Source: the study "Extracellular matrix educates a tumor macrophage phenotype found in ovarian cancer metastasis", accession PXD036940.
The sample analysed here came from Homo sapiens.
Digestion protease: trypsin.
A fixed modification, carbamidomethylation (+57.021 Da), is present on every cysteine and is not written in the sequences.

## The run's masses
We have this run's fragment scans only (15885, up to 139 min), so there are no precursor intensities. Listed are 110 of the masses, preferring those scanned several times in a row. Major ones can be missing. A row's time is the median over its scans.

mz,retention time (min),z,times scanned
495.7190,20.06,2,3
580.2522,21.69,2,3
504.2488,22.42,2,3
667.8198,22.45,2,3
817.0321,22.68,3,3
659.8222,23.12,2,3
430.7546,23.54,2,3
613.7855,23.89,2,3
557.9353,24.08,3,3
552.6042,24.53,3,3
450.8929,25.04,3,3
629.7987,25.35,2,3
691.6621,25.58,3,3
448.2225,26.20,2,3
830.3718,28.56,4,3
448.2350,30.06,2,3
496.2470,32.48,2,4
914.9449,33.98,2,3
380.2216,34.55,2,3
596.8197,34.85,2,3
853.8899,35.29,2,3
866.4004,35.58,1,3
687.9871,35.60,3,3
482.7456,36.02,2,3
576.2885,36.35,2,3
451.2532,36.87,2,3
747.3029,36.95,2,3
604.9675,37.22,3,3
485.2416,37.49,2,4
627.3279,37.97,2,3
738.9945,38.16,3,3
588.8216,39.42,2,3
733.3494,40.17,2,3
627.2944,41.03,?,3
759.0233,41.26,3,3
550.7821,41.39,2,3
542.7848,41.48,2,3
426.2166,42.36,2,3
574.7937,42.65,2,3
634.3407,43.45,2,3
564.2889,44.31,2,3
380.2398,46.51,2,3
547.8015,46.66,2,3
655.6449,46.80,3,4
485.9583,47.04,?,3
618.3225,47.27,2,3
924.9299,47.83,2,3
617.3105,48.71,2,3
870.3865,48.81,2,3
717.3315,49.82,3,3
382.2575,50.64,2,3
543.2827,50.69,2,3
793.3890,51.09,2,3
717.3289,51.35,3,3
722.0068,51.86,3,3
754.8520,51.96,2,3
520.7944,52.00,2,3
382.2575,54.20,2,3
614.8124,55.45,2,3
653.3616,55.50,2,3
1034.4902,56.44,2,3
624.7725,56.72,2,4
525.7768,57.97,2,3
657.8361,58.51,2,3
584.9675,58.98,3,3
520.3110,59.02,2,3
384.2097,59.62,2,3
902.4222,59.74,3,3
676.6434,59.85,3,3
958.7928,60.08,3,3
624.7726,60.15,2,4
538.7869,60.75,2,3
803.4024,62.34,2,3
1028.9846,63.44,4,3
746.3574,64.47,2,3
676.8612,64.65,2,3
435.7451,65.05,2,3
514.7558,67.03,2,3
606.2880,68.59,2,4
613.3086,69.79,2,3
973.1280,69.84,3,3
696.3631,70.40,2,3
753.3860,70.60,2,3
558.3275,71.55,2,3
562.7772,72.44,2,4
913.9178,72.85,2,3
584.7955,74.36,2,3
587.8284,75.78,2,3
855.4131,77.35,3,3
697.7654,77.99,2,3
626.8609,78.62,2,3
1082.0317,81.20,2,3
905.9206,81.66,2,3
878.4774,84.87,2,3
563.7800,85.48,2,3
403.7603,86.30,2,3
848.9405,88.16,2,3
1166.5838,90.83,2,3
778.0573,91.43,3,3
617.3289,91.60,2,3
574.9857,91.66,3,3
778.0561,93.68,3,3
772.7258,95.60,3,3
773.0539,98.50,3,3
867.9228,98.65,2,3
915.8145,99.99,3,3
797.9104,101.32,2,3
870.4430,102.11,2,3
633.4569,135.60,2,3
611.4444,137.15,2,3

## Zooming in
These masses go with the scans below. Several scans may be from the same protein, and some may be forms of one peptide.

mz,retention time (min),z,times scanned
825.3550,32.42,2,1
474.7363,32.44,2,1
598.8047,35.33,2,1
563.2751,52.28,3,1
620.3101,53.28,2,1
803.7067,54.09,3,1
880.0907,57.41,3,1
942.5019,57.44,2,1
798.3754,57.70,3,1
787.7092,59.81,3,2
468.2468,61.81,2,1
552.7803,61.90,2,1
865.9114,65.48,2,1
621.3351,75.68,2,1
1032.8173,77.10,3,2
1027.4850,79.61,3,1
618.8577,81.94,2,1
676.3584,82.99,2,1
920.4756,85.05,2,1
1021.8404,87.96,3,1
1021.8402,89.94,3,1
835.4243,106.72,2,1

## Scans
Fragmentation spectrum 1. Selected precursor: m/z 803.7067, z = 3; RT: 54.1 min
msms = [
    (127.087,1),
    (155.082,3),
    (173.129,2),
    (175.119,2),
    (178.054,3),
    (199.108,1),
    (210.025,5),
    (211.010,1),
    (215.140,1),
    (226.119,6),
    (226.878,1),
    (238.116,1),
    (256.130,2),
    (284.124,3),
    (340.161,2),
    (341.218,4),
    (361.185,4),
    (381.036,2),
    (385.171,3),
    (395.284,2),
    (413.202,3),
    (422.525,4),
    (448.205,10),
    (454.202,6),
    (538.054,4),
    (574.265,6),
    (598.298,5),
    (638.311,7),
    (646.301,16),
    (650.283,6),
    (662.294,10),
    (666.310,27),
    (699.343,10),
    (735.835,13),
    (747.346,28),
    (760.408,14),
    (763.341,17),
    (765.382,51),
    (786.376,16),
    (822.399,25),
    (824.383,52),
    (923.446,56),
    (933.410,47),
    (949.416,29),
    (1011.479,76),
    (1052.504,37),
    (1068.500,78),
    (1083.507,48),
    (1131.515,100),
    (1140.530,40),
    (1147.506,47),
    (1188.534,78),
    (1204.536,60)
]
Ion assignments: y1 175.119; int. TGP 256.130; int. GP(ox)P(ox) 284.124; int. GPQG 340.161; y3 361.185; b4 385.171; y6 646.301; b7-18 650.283; y7 747.346; b9 824.383; b10 923.446; y9 933.410; y11 1147.506; y12 1204.536
Peptide: TGP(ox)P(ox)GP(ox)P(ox)GVVGPQGP(ox)TGETGPMGER
Reliability: less likely
Not ruled out: TGP(ox)P(ox)GP(ox)P(ox)GVVGP(ox)QGPTGETGPMGER, less likely
Protein: Collagen alpha-1(V) chain (COL5A1, P20908), if the peptide is right

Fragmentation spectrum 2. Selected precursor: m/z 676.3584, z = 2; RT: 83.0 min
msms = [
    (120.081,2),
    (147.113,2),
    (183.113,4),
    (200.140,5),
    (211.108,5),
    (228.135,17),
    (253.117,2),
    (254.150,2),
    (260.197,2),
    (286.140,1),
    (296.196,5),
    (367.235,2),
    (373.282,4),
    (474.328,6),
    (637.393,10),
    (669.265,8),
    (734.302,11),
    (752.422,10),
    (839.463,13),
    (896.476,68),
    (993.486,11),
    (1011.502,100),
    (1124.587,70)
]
Ion assignments: y1 147.113; a2 200.140; b2-17 211.108; b2 228.135; y2 260.197; int. LDG 286.140; y3 373.282; y4 474.328; y5 637.393; y6 752.422; y8 896.476; y9-18 993.486; y9 1011.502; y10 1124.587
Peptide: LNLDGSN(deam)YTLLK
Reliability: almost certain
Protein: Prolow-density lipoprotein receptor-related protein 1 (LRP1, Q07954)

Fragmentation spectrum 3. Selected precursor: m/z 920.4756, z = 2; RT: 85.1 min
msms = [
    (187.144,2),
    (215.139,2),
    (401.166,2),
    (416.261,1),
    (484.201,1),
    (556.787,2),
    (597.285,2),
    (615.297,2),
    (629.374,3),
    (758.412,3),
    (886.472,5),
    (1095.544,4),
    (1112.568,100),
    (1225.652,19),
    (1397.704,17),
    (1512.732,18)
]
Ion assignments: a2 187.144; b2 215.139; int. LDGD 401.166; y3 416.261; int. PEQE 484.201; y9^2 556.787; b6-18 597.285; b6 615.297; y5 629.374; y6 758.412; y7 886.472; y9-17 1095.544; y9 1112.568; y10 1225.652; y12 1397.704; y13 1512.732
Peptide: TLLDGDLPEQENVLQR
Reliability: almost certain
Protein: Perilipin-1 (PLIN1, O60240)

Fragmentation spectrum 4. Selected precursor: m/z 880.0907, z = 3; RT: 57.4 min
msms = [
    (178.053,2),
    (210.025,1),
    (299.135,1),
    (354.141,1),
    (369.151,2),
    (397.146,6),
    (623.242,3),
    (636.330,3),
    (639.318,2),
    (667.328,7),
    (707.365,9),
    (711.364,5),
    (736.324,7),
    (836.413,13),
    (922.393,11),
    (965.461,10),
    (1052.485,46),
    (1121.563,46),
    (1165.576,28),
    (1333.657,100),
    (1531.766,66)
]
Ion assignments: a3 369.151; b3 397.146; b5 623.242; y6 636.330; y13^2 667.328; y7 707.365; b6 736.324; y8 836.413; b8 922.393; y9 965.461; y10 1052.485; y22^2 1121.563; y11 1165.576; y13 1333.657; y15 1531.766
Peptide: (carb)-TDHPEIGEGKPTPALSEEASSSSIR
Reliability: highly likely
Protein: MICOS complex subunit MIC60 (IMMT, Q16891)

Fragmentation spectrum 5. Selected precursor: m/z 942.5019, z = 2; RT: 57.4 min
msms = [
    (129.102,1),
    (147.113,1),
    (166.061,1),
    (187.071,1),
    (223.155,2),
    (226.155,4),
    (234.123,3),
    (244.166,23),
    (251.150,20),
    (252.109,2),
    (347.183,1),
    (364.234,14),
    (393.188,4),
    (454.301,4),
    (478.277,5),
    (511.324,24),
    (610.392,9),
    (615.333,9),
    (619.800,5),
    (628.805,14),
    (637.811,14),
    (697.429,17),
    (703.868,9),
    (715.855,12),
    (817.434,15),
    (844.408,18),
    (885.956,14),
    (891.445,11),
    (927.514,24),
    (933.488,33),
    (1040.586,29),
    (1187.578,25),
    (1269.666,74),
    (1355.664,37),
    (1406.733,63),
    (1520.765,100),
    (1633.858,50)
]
Ion assignments: y1-18 129.102; y1 147.113; a2 223.155; y2-18 226.155; y2 244.166; b2 251.150; int. NH 252.109; b3 364.234; y4 454.301; b4 478.277; y5 511.324; y6 610.392; b5 615.333; b11-18^2 628.805; b11^2 637.811; y7 697.429; y13^2 703.868; b13^2 715.855; y15^2 817.434; b7 844.408; y16^2 885.956; y9 927.514; prec-18^2 933.488; b10 1187.578; y12 1269.666; b12-18 1355.664; y13 1406.733; y14 1520.765; y15 1633.858
Peptide: LHINHNN(deam)LTESVGPLPK
Reliability: highly likely
Not ruled out: LHINHN(deam)NLTESVGPLPK, less likely
Protein: Lumican (LUM, P51884)

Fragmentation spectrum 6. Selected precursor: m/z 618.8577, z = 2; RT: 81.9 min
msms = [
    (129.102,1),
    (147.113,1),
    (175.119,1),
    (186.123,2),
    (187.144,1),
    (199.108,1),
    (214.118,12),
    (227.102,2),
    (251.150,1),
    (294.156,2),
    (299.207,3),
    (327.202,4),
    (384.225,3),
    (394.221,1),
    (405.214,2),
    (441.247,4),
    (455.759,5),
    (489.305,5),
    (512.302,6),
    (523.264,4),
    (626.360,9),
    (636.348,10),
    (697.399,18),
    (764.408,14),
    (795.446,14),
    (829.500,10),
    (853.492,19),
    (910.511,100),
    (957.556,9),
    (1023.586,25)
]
Ion assignments: y1-18 129.102; y1 147.113; a2 186.123; b2 214.118; a3 299.207; b3 327.202; b4 384.225; b5 441.247; y9^2 455.759; y4 489.305; y10^2 512.302; y5 626.360; y6 697.399; y8 853.492; y9 910.511; y10 1023.586
Peptide: (carb)-GLLGGVAHTLQK
Reliability: highly likely
Protein: Perilipin-1 (PLIN1, O60240)

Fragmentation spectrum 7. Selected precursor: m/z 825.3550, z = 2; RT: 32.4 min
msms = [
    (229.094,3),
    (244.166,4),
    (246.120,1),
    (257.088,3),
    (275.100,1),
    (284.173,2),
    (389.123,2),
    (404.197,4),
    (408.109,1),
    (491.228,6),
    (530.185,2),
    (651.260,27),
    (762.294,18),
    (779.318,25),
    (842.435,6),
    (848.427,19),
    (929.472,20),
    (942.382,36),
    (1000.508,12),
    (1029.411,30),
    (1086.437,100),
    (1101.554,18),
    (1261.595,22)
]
Ion assignments: b2 229.094; y2 284.173; b3 389.123; y7 842.435; y8 929.472; y9 1000.508; y10 1101.554; y11 1261.595
Peptide: (carb)-NACCTASTSQELHK
Reliability: highly likely
Protein: Folate receptor beta (FOLR2, P14207) (or a close relative)

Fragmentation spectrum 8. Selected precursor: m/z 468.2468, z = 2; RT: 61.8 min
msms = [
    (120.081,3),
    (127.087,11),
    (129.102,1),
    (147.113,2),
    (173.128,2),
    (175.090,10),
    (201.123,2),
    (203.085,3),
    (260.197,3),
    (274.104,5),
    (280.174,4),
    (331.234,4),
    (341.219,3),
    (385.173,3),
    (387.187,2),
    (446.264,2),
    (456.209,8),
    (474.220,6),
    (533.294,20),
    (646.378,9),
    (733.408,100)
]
Ion assignments: y1-18 129.102; y1 147.113; int. SL-28 173.128; a2 175.090; int. SL 201.123; b2 203.085; y2 260.197; int. SDA 274.104; y3 331.234; int. LSDA 387.187; y4 446.264; y5 533.294; y6 646.378; y7 733.408
Peptide: AMSLSDALK
Reliability: almost certain
Protein: Perilipin-1 (PLIN1, O60240)

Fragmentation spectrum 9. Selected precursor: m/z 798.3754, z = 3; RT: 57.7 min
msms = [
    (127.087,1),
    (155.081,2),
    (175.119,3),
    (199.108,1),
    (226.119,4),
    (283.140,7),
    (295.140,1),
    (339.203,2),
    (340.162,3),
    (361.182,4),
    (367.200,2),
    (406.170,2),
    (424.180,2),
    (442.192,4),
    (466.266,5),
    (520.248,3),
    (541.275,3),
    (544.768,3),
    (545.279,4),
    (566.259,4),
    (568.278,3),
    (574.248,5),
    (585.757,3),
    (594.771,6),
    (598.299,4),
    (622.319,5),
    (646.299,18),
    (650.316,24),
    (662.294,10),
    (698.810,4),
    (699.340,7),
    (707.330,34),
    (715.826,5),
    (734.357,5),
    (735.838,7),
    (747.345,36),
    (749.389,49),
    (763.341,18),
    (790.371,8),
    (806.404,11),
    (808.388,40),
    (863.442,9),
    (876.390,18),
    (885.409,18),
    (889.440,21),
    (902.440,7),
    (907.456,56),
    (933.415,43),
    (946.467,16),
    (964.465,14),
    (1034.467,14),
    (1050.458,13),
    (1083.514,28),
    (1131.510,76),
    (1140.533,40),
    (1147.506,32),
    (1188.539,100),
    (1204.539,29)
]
Ion assignments: int. GP-28 127.087; int. GP 155.081; y1 175.119; int. PT 199.108; int. QGP 283.140; y5^2 295.140; y3 361.182; int. PP(ox)GV 367.200; b5-18 424.180; b5 442.192; int. PP(ox)GVV 466.266; y11^2 566.259; y12-18^2 585.757; y12^2 594.771; y6 646.299; y7 747.345; b9-18 790.371; b9 808.388; y8 876.390; b10-18 889.440; b10 907.456; y9 933.415; b11-18 946.467; b11 964.465; y10 1034.467; y11 1131.510; y12 1188.539
Peptide: TGP(ox)P(ox)GPP(ox)GVVGP(ox)QGPTGETGPMGER
Reliability: more likely than not
Protein: Collagen alpha-1(V) chain (COL5A1, P20908), if the peptide is right

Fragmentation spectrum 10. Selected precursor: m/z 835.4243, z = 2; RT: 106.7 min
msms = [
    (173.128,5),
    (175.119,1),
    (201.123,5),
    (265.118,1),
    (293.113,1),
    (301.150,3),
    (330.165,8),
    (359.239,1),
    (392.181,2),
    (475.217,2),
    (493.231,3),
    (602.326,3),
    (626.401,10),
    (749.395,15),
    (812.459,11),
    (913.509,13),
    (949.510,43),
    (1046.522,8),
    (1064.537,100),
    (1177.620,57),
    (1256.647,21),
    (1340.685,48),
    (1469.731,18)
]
Ion assignments: a2 173.128; y1 175.119; b2 201.123; int. EY-28 265.118; int. EY 293.113; b3 330.165; y3 359.239; int. YLD 392.181; b4-18 475.217; b4 493.231; y5 602.326; y6 749.395; y8 949.510; y9-18 1046.522; y9 1064.537; y10 1177.620; y11 1340.685; y12 1469.731
Peptide: SLEYLDLSFN(deam)QIAR
Reliability: about even
Not ruled out: SLEYLDLSFNQ(deam)IAR, about even
Protein: Lumican (LUM, P51884)

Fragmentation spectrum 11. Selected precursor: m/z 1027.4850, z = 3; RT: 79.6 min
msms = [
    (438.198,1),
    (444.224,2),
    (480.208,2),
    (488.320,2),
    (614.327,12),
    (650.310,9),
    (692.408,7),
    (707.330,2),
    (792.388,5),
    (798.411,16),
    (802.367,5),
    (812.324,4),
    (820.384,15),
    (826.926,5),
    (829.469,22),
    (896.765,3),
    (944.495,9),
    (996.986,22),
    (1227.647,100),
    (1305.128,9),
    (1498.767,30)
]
Ion assignments: int. P(ox)GPP(ox)G 438.198; y4 488.320; y11^2 614.327; y6 692.408; y15^2 798.411; y16^2 826.926; y7 829.469; y8 944.495; y11 1227.647; y26^2 1305.128; y14 1498.767
Peptide: GFP(ox)GPP(ox)GP(ox)DGLP(ox)GSMGPP(ox)GTPSVDHGFLVTR
Reliability: less likely
Not ruled out: GFP(ox)GPP(ox)GPDGLP(ox)GSM(ox)GPP(ox)GTPSVDHGFLVTR, less likely
Protein: Collagen alpha-1(IV) chain (COL4A1, P02462), if the peptide is right

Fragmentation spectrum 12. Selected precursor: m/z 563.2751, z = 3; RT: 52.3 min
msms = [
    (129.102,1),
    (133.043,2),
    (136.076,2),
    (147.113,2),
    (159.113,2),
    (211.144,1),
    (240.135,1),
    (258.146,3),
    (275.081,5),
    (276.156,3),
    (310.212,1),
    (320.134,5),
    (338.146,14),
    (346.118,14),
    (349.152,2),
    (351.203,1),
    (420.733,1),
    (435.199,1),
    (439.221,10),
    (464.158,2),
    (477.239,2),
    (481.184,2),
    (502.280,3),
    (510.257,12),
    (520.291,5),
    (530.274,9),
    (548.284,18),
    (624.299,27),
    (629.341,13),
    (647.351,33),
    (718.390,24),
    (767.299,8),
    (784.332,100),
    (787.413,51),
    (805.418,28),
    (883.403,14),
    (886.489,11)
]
Ion assignments: y1-18 129.102; immonium C(cam) 133.043; immonium Y 136.076; y1 147.113; int. PL 211.144; y2-18 258.146; int. CN 275.081; y2 276.156; int. PLV 310.212; b3-18 320.134; b3 338.146; int. CNA 346.118; int. NAY 349.152; b4 435.199; y3 439.221; y4 510.257; a5 520.291; b5-18 530.274; b5 548.284; y5 624.299; b6-18 629.341; b6 647.351; b7 718.390; y6-17 767.299; y6 784.332; b8-18 787.413; b8 805.418; y7 883.403
Peptide: EAHPLVASVCNAYEK
Reliability: almost certain
Protein: Perilipin-1 (PLIN1, O60240)

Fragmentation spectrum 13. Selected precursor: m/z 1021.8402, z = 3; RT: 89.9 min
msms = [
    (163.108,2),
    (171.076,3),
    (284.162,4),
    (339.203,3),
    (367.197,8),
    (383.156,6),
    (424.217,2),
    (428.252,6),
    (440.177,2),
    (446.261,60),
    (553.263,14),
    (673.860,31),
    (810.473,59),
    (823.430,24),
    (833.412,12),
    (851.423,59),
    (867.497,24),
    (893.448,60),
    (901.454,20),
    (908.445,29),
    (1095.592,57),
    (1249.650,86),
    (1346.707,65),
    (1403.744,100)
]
Ion assignments: int. P(ox)G 171.076; b3 284.162; int. P(ox)GPV 367.197; int. P(ox)GPD 383.156; int. P(ox)GPVG 424.217; int. P(ox)GPDG 440.177; int. P(ox)GPVGE 553.263; y14^2 673.860; y8 810.473; a9 823.430; b9-18 833.412; b9 851.423; y9 867.497; y19^2 893.448; b10 908.445; y11 1095.592; y13 1249.650; y14 1346.707; y15 1403.744
Peptide: GIP(ox)GPVGEQGLP(ox)GSP(ox)GPDGPPGPMGPP(ox)GLP(ox)GLK
Reliability: less likely
Protein: Collagen alpha-1(V) chain (COL5A1, P20908), if the peptide is right

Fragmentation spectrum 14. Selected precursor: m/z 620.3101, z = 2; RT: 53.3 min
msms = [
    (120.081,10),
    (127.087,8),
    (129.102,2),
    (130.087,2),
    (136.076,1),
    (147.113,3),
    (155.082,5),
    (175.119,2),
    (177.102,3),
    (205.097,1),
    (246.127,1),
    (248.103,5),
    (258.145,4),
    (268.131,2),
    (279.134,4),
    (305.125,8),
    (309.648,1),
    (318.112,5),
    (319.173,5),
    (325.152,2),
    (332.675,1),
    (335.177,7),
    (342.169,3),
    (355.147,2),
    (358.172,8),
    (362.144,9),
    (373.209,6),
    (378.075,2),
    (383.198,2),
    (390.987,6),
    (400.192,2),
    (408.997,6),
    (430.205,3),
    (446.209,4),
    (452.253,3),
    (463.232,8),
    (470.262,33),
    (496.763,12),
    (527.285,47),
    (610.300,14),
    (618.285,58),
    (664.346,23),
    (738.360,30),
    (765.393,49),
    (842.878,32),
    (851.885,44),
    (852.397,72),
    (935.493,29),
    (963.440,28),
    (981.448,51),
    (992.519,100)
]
Ion assignments: immonium F 120.081; int. GP-28 127.087; y1-18 129.102; y1-17 130.087; y1 147.113; int. GP 155.082; int. FG-28 177.102; int. FG 205.097; b2 248.103; y2-18 258.145; b3 305.125; y6^2 332.675; b4 362.144; y3 373.209; y7^2 383.198; y4-18 452.253; y4 470.262; y10^2 496.763; y5 527.285; y6 664.346; y7 765.393; y9 935.493; y10 992.519
Peptide: (carb)-GFGGITHGPPEK
Reliability: highly likely
Protein: Very long-chain specific acyl-CoA dehydrogenase, mitochondrial (ACADVL, P49748)

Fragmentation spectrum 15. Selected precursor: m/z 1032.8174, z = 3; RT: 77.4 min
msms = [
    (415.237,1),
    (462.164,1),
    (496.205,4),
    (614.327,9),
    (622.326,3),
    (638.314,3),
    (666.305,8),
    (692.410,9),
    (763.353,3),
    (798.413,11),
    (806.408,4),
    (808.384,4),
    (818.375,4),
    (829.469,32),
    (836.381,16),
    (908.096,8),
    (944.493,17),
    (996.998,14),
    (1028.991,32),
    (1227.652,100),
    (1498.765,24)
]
Ion assignments: y7^2 415.237; int. P(ox)GSM(ox)G 462.164; int. P(ox)P(ox)GPD 496.205; y11^2 614.327; y6 692.410; y15^2 798.413; y7 829.469; y8 944.493; y20-64^2 996.998; y20^2 1028.991; y11 1227.652; y14 1498.765
Peptide: GFP(ox)GP(ox)P(ox)GPDGLP(ox)GSM(ox)GPP(ox)GTPSVDHGFLVTR
Reliability: less likely
Not ruled out: GFP(ox)GPP(ox)GP(ox)DGLP(ox)GSM(ox)GPP(ox)GTPSVDHGFLVTR, less likely; GFP(ox)GP(ox)P(ox)GPDGLP(ox)GSMGP(ox)P(ox)GTPSVDHGFLVTR, less likely
Protein: Collagen alpha-1(IV) chain (COL4A1, P02462), if the peptide is right

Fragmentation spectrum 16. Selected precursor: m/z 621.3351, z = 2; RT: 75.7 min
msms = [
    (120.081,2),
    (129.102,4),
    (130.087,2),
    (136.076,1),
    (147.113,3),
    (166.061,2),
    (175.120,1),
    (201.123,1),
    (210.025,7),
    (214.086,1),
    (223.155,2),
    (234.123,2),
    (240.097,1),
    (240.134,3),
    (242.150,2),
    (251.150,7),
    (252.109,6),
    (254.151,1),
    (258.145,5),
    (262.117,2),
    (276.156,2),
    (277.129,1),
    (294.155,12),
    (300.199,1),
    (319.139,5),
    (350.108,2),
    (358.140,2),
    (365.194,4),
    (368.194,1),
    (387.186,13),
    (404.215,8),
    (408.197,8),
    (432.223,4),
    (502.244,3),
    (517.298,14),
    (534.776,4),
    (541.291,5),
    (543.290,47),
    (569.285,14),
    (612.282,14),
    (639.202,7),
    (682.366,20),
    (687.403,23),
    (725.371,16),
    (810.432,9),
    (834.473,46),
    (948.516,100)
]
Ion assignments: immonium F 120.081; a1 129.102; y1-17 130.087; y1 147.113; int. NF-28 234.123; int. IQ 242.150; int. HN 252.109; y2-18 258.145; int. NF 262.117; y2 276.156; b2 294.155; int. NFG 319.139; y3-17 387.186; y3 404.215; b3 408.197; int. NFGL 432.223; y4 517.298; y9-17^2 534.776; y9^2 543.290; b5 612.282; y6 687.403; b6 725.371; y7 834.473; y8 948.516
Peptide: (carb)-IHNFGLIQEK
Reliability: highly likely
Protein: Very long-chain specific acyl-CoA dehydrogenase, mitochondrial (ACADVL, P49748)

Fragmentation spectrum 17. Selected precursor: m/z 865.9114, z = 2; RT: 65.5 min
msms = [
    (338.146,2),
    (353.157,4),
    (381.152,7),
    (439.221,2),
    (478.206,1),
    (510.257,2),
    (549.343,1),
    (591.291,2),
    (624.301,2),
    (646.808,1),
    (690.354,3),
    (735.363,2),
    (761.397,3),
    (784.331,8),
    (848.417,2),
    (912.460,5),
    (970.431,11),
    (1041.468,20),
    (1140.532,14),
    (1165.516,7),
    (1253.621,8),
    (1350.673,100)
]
Relative to scan 12, this peptide measures about 43.00 Da heavier. Recurring here: scan 12's y3, y4, y5 and y6. Moved by the same mass: that scan's b3 to 381.152, b4 to 478.206, b5 to 591.291, b6 to 690.354, b7 to 761.397.
Ion assignments: a3 353.157; b3 381.152; y3 439.221; b4 478.206; y4 510.257; b5 591.291; y5 624.301; b12^2 646.808; b6 690.354; y13-18^2 735.363; b7 761.397; y6 784.331; y8 970.431; y9 1041.468; y10 1140.532; y11 1253.621; y12 1350.673
Peptide: (carb)-EAHPLVASVCNAYEK
Reliability: highly likely
Protein: Perilipin-1 (PLIN1, O60240)

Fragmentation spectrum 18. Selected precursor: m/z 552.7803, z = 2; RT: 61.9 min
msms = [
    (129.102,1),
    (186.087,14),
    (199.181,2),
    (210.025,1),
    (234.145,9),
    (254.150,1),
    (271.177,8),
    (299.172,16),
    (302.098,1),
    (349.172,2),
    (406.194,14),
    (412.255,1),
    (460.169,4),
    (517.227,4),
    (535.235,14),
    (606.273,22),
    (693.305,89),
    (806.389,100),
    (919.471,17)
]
Ion assignments: y1-18 129.102; b2 186.087; y2 234.145; a3 271.177; b3 299.172; int. EGD 302.098; y3 349.172; y4 406.194; b4 412.255; y5-18 517.227; y5 535.235; y6 606.273; y7 693.305; y8 806.389; y9 919.471
Peptide: (carb)-AAIISAEGDSK
Reliability: highly likely
Protein: Prohibitin 1 (PHB1, P35232)

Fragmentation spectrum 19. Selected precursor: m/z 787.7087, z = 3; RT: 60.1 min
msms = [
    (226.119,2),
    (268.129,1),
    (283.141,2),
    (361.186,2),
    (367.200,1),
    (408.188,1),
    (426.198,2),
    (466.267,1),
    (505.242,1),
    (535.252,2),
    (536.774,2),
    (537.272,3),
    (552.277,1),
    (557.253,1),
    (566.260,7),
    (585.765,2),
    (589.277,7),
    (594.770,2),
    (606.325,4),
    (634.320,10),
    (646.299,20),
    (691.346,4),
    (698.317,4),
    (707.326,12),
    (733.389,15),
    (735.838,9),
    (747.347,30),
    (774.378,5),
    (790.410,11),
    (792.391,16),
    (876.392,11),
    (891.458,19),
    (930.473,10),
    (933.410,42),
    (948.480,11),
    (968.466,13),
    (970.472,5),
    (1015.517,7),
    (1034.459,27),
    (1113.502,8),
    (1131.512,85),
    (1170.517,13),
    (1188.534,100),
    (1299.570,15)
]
Ion assignments: int. PQ 226.119; int. GPP(ox) 268.129; int. GPQ 283.141; y3 361.186; int. PP(ox)GV 367.200; b5-18 408.188; b5 426.198; int. PP(ox)GVV 466.267; b6-18 505.242; int. PP(ox)GPP(ox)G 535.252; y11-18^2 557.253; y11^2 566.260; y12-18^2 585.765; y5 589.277; y12^2 594.770; y6 646.299; y14-18^2 698.317; y14^2 707.326; y15^2 735.838; y7 747.347; b9-18 774.378; b9 792.391; y8 876.392; b10 891.458; b11-18 930.473; y9 933.410; b11 948.480; y20^2 968.466; y10 1034.459; y11-18 1113.502; y11 1131.512; y12-18 1170.517; y12 1188.534; y13-17 1299.570
Peptide: TGPP(ox)GPP(ox)GVVGPQGPTGETGPMGER
Reliability: more likely than not
Protein: Collagen alpha-1(V) chain (COL5A1, P20908), if the peptide is right

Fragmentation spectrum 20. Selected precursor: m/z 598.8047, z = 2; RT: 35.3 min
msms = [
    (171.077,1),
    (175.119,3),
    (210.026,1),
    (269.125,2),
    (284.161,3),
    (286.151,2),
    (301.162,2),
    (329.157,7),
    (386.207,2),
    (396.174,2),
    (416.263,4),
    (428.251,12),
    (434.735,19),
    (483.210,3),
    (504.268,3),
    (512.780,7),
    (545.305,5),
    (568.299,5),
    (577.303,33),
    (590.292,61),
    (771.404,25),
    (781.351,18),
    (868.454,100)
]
Ion assignments: y1 175.119; a2 301.162; b2 329.157; y7^2 386.207; y4 416.263; y8^2 434.735; y9-17^2 504.268; y9^2 512.780; y5 545.305; prec-17^2 590.292; y7 771.404; b6 781.351; y8 868.454
Peptide: (carb)-ERPPEEVAAR
Reliability: highly likely
Protein: MICOS complex subunit MIC60 (IMMT, Q16891)

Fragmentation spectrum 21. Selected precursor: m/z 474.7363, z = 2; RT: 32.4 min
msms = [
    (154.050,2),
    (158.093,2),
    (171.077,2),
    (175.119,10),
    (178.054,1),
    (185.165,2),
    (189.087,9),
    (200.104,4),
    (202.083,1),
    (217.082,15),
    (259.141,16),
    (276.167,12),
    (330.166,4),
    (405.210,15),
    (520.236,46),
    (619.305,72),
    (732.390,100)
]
Ion assignments: y1-17 158.093; y1 175.119; a2 189.087; b2 217.082; y2-17 259.141; y2 276.167; b3 330.166; y3 405.210; y4 520.236; y5 619.305; y6 732.390
Peptide: SELVN(deam)ETR
Reliability: almost certain
Protein: Sushi domain-containing protein 2 (SUSD2, Q9UGT4)

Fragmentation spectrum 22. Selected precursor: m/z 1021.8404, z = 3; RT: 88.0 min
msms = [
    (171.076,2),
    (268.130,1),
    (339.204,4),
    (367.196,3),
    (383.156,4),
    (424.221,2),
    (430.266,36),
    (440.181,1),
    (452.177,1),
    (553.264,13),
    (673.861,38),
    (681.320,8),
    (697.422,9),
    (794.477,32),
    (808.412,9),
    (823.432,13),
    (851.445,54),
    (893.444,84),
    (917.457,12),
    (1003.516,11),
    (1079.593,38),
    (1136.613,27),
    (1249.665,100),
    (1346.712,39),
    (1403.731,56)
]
Ion assignments: int. P(ox)G 171.076; int. P(ox)GP 268.130; int. P(ox)GPV 367.196; int. P(ox)GPD 383.156; int. P(ox)GPVG 424.221; y4 430.266; int. P(ox)GPDG 440.181; int. P(ox)GPVGE 553.264; y14^2 673.861; y7 697.422; y8 794.477; y17^2 808.412; y19^2 893.444; b11-18 1003.516; y11 1079.593; y12 1136.613; y13 1249.665; y14 1346.712; y15 1403.731
Peptide: GIP(ox)GPVGEQGLP(ox)GSP(ox)GPDGPP(ox)GPMGPPGLP(ox)GLK
Reliability: less likely
Protein: Collagen alpha-1(V) chain (COL5A1, P20908), if the peptide is right

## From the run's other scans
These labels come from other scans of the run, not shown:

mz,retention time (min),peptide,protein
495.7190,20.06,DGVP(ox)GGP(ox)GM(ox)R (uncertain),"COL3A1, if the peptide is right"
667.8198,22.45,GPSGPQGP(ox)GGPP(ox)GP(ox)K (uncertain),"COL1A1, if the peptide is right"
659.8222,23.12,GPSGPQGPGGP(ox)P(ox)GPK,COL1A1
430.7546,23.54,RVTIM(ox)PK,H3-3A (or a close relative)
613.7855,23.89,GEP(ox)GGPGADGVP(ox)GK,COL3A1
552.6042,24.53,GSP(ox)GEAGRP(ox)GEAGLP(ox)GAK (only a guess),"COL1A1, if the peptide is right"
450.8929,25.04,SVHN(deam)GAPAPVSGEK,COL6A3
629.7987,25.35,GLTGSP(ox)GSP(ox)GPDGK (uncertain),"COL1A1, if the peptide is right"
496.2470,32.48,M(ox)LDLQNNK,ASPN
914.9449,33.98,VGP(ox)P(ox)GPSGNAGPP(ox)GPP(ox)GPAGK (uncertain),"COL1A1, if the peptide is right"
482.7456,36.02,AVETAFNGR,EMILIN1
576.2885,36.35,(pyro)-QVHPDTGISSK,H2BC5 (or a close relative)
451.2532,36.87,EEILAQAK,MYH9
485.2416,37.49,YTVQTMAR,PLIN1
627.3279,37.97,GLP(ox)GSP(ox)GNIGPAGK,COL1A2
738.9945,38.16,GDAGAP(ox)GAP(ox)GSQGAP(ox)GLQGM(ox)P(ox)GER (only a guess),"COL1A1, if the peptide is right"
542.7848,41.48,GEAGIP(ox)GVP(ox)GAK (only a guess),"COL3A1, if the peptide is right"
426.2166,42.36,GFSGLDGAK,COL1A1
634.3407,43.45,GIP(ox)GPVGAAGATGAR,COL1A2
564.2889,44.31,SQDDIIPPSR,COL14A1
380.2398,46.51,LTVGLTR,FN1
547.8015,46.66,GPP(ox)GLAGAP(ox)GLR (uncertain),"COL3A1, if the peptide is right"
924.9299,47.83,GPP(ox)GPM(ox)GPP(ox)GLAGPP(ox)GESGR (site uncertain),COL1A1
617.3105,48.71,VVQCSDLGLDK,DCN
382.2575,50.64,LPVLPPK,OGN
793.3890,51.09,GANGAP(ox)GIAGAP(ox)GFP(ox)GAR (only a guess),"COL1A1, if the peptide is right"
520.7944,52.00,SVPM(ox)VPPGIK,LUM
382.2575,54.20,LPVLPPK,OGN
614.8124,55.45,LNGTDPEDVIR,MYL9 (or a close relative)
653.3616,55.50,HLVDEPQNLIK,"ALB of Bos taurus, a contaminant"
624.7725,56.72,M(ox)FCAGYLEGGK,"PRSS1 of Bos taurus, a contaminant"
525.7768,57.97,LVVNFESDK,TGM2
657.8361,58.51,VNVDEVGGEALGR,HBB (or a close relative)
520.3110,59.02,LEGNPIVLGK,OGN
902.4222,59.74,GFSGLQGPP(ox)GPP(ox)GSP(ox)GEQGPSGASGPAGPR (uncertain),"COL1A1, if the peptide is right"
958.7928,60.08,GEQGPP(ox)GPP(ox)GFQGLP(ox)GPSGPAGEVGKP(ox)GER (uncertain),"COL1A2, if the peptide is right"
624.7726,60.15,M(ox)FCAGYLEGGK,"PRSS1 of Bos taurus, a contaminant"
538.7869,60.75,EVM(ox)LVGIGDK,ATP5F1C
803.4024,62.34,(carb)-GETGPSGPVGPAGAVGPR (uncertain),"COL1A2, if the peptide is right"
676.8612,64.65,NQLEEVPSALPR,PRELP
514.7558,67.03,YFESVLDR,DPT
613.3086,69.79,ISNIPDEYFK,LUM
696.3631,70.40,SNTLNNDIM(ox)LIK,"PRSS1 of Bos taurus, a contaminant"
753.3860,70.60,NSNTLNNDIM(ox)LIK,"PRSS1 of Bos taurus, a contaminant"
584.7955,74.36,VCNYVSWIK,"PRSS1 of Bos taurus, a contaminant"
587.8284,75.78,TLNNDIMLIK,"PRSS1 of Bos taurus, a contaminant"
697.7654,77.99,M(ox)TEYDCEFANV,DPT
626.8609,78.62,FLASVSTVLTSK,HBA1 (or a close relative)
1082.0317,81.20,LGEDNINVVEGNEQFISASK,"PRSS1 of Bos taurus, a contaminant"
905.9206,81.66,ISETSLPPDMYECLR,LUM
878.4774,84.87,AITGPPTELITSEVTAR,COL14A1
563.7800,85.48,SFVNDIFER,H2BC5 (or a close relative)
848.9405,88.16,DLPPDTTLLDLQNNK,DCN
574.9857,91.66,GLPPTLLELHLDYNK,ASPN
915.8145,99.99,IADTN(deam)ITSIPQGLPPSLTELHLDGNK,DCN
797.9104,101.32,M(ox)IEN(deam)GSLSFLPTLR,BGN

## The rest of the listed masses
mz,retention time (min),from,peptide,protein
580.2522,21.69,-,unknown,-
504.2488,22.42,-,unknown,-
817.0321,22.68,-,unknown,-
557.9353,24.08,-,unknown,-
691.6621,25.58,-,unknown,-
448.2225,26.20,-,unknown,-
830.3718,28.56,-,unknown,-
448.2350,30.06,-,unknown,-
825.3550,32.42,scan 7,(carb)-NACCTASTSQELHK,FOLR2 (or a close relative)
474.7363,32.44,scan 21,SELVN(deam)ETR,SUSD2
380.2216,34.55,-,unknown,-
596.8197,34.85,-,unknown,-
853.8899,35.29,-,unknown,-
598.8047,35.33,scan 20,(carb)-ERPPEEVAAR,IMMT
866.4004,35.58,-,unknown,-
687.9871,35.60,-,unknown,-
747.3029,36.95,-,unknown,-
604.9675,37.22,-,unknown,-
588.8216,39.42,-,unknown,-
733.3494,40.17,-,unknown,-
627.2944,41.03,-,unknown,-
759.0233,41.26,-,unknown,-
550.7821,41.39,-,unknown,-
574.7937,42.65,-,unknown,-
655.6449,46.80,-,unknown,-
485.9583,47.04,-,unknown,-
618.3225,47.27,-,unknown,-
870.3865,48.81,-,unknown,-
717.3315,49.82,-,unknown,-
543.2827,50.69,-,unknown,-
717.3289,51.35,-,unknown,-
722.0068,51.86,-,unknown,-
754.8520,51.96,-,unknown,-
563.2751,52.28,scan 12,EAHPLVASVCNAYEK,PLIN1
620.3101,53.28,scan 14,(carb)-GFGGITHGPPEK,ACADVL
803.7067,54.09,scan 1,TGP(ox)P(ox)GP(ox)P(ox)GVVGPQGP(ox)TGETGPMGER (only a guess),"COL5A1, if the peptide is right"
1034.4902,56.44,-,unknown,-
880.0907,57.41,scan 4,(carb)-TDHPEIGEGKPTPALSEEASSSSIR,IMMT
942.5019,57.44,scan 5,LHINHNN(deam)LTESVGPLPK (site uncertain),LUM
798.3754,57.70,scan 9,TGP(ox)P(ox)GPP(ox)GVVGP(ox)QGPTGETGPMGER (uncertain),"COL5A1, if the peptide is right"
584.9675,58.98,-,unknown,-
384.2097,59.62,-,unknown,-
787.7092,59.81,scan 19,TGPP(ox)GPP(ox)GVVGPQGPTGETGPMGER (uncertain),"COL5A1, if the peptide is right"
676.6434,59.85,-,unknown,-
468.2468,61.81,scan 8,AMSLSDALK,PLIN1
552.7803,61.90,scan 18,(carb)-AAIISAEGDSK,PHB1
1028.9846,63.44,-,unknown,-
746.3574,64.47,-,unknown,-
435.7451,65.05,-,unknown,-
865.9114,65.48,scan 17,(carb)-EAHPLVASVCNAYEK,PLIN1
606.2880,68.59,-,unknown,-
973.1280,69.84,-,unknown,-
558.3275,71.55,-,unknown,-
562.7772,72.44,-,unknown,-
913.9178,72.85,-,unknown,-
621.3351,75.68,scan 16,(carb)-IHNFGLIQEK,ACADVL
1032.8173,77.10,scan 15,GFP(ox)GP(ox)P(ox)GPDGLP(ox)GSM(ox)GPP(ox)GTPSVDHGFLVTR (only a guess),"COL4A1, if the peptide is right"
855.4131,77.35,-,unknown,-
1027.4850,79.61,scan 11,GFP(ox)GPP(ox)GP(ox)DGLP(ox)GSMGPP(ox)GTPSVDHGFLVTR (only a guess),"COL4A1, if the peptide is right"
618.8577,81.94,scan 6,(carb)-GLLGGVAHTLQK,PLIN1
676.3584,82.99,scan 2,LNLDGSN(deam)YTLLK,LRP1
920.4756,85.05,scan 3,TLLDGDLPEQENVLQR,PLIN1
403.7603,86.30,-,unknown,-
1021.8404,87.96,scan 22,GIP(ox)GPVGEQGLP(ox)GSP(ox)GPDGPP(ox)GPMGPPGLP(ox)GLK (only a guess),"COL5A1, if the peptide is right"
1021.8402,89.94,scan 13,GIP(ox)GPVGEQGLP(ox)GSP(ox)GPDGPPGPMGPP(ox)GLP(ox)GLK (only a guess),"COL5A1, if the peptide is right"
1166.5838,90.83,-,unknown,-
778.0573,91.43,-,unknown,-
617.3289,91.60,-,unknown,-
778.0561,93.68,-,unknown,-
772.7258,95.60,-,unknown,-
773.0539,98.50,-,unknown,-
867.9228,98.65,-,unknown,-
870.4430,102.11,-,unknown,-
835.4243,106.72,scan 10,SLEYLDLSFN(deam)QIAR (site uncertain),LUM
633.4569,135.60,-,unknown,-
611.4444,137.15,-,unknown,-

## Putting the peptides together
- Scans 3, 6, 8, 12 and 17: 4 peptides of Perilipin-1 (PLIN1, O60240). These scans cover residues 8-23, 46-60, 330-341 and 380-388 of its 522 residues.
- Scans 4 and 20: 2 peptides of MICOS complex subunit MIC60 (IMMT, Q16891). These scans cover residues 171-205 of its 758 residues.
- Scans 5 and 10: 2 peptides of Lumican (LUM, P51884). These scans cover residues 121-137 and 185-198 of its 338 residues.
- Scans 14 and 16: 2 peptides of Very long-chain specific acyl-CoA dehydrogenase, mitochondrial (ACADVL, P49748). These scans cover residues 287-298 and 373-382 of its 655 residues.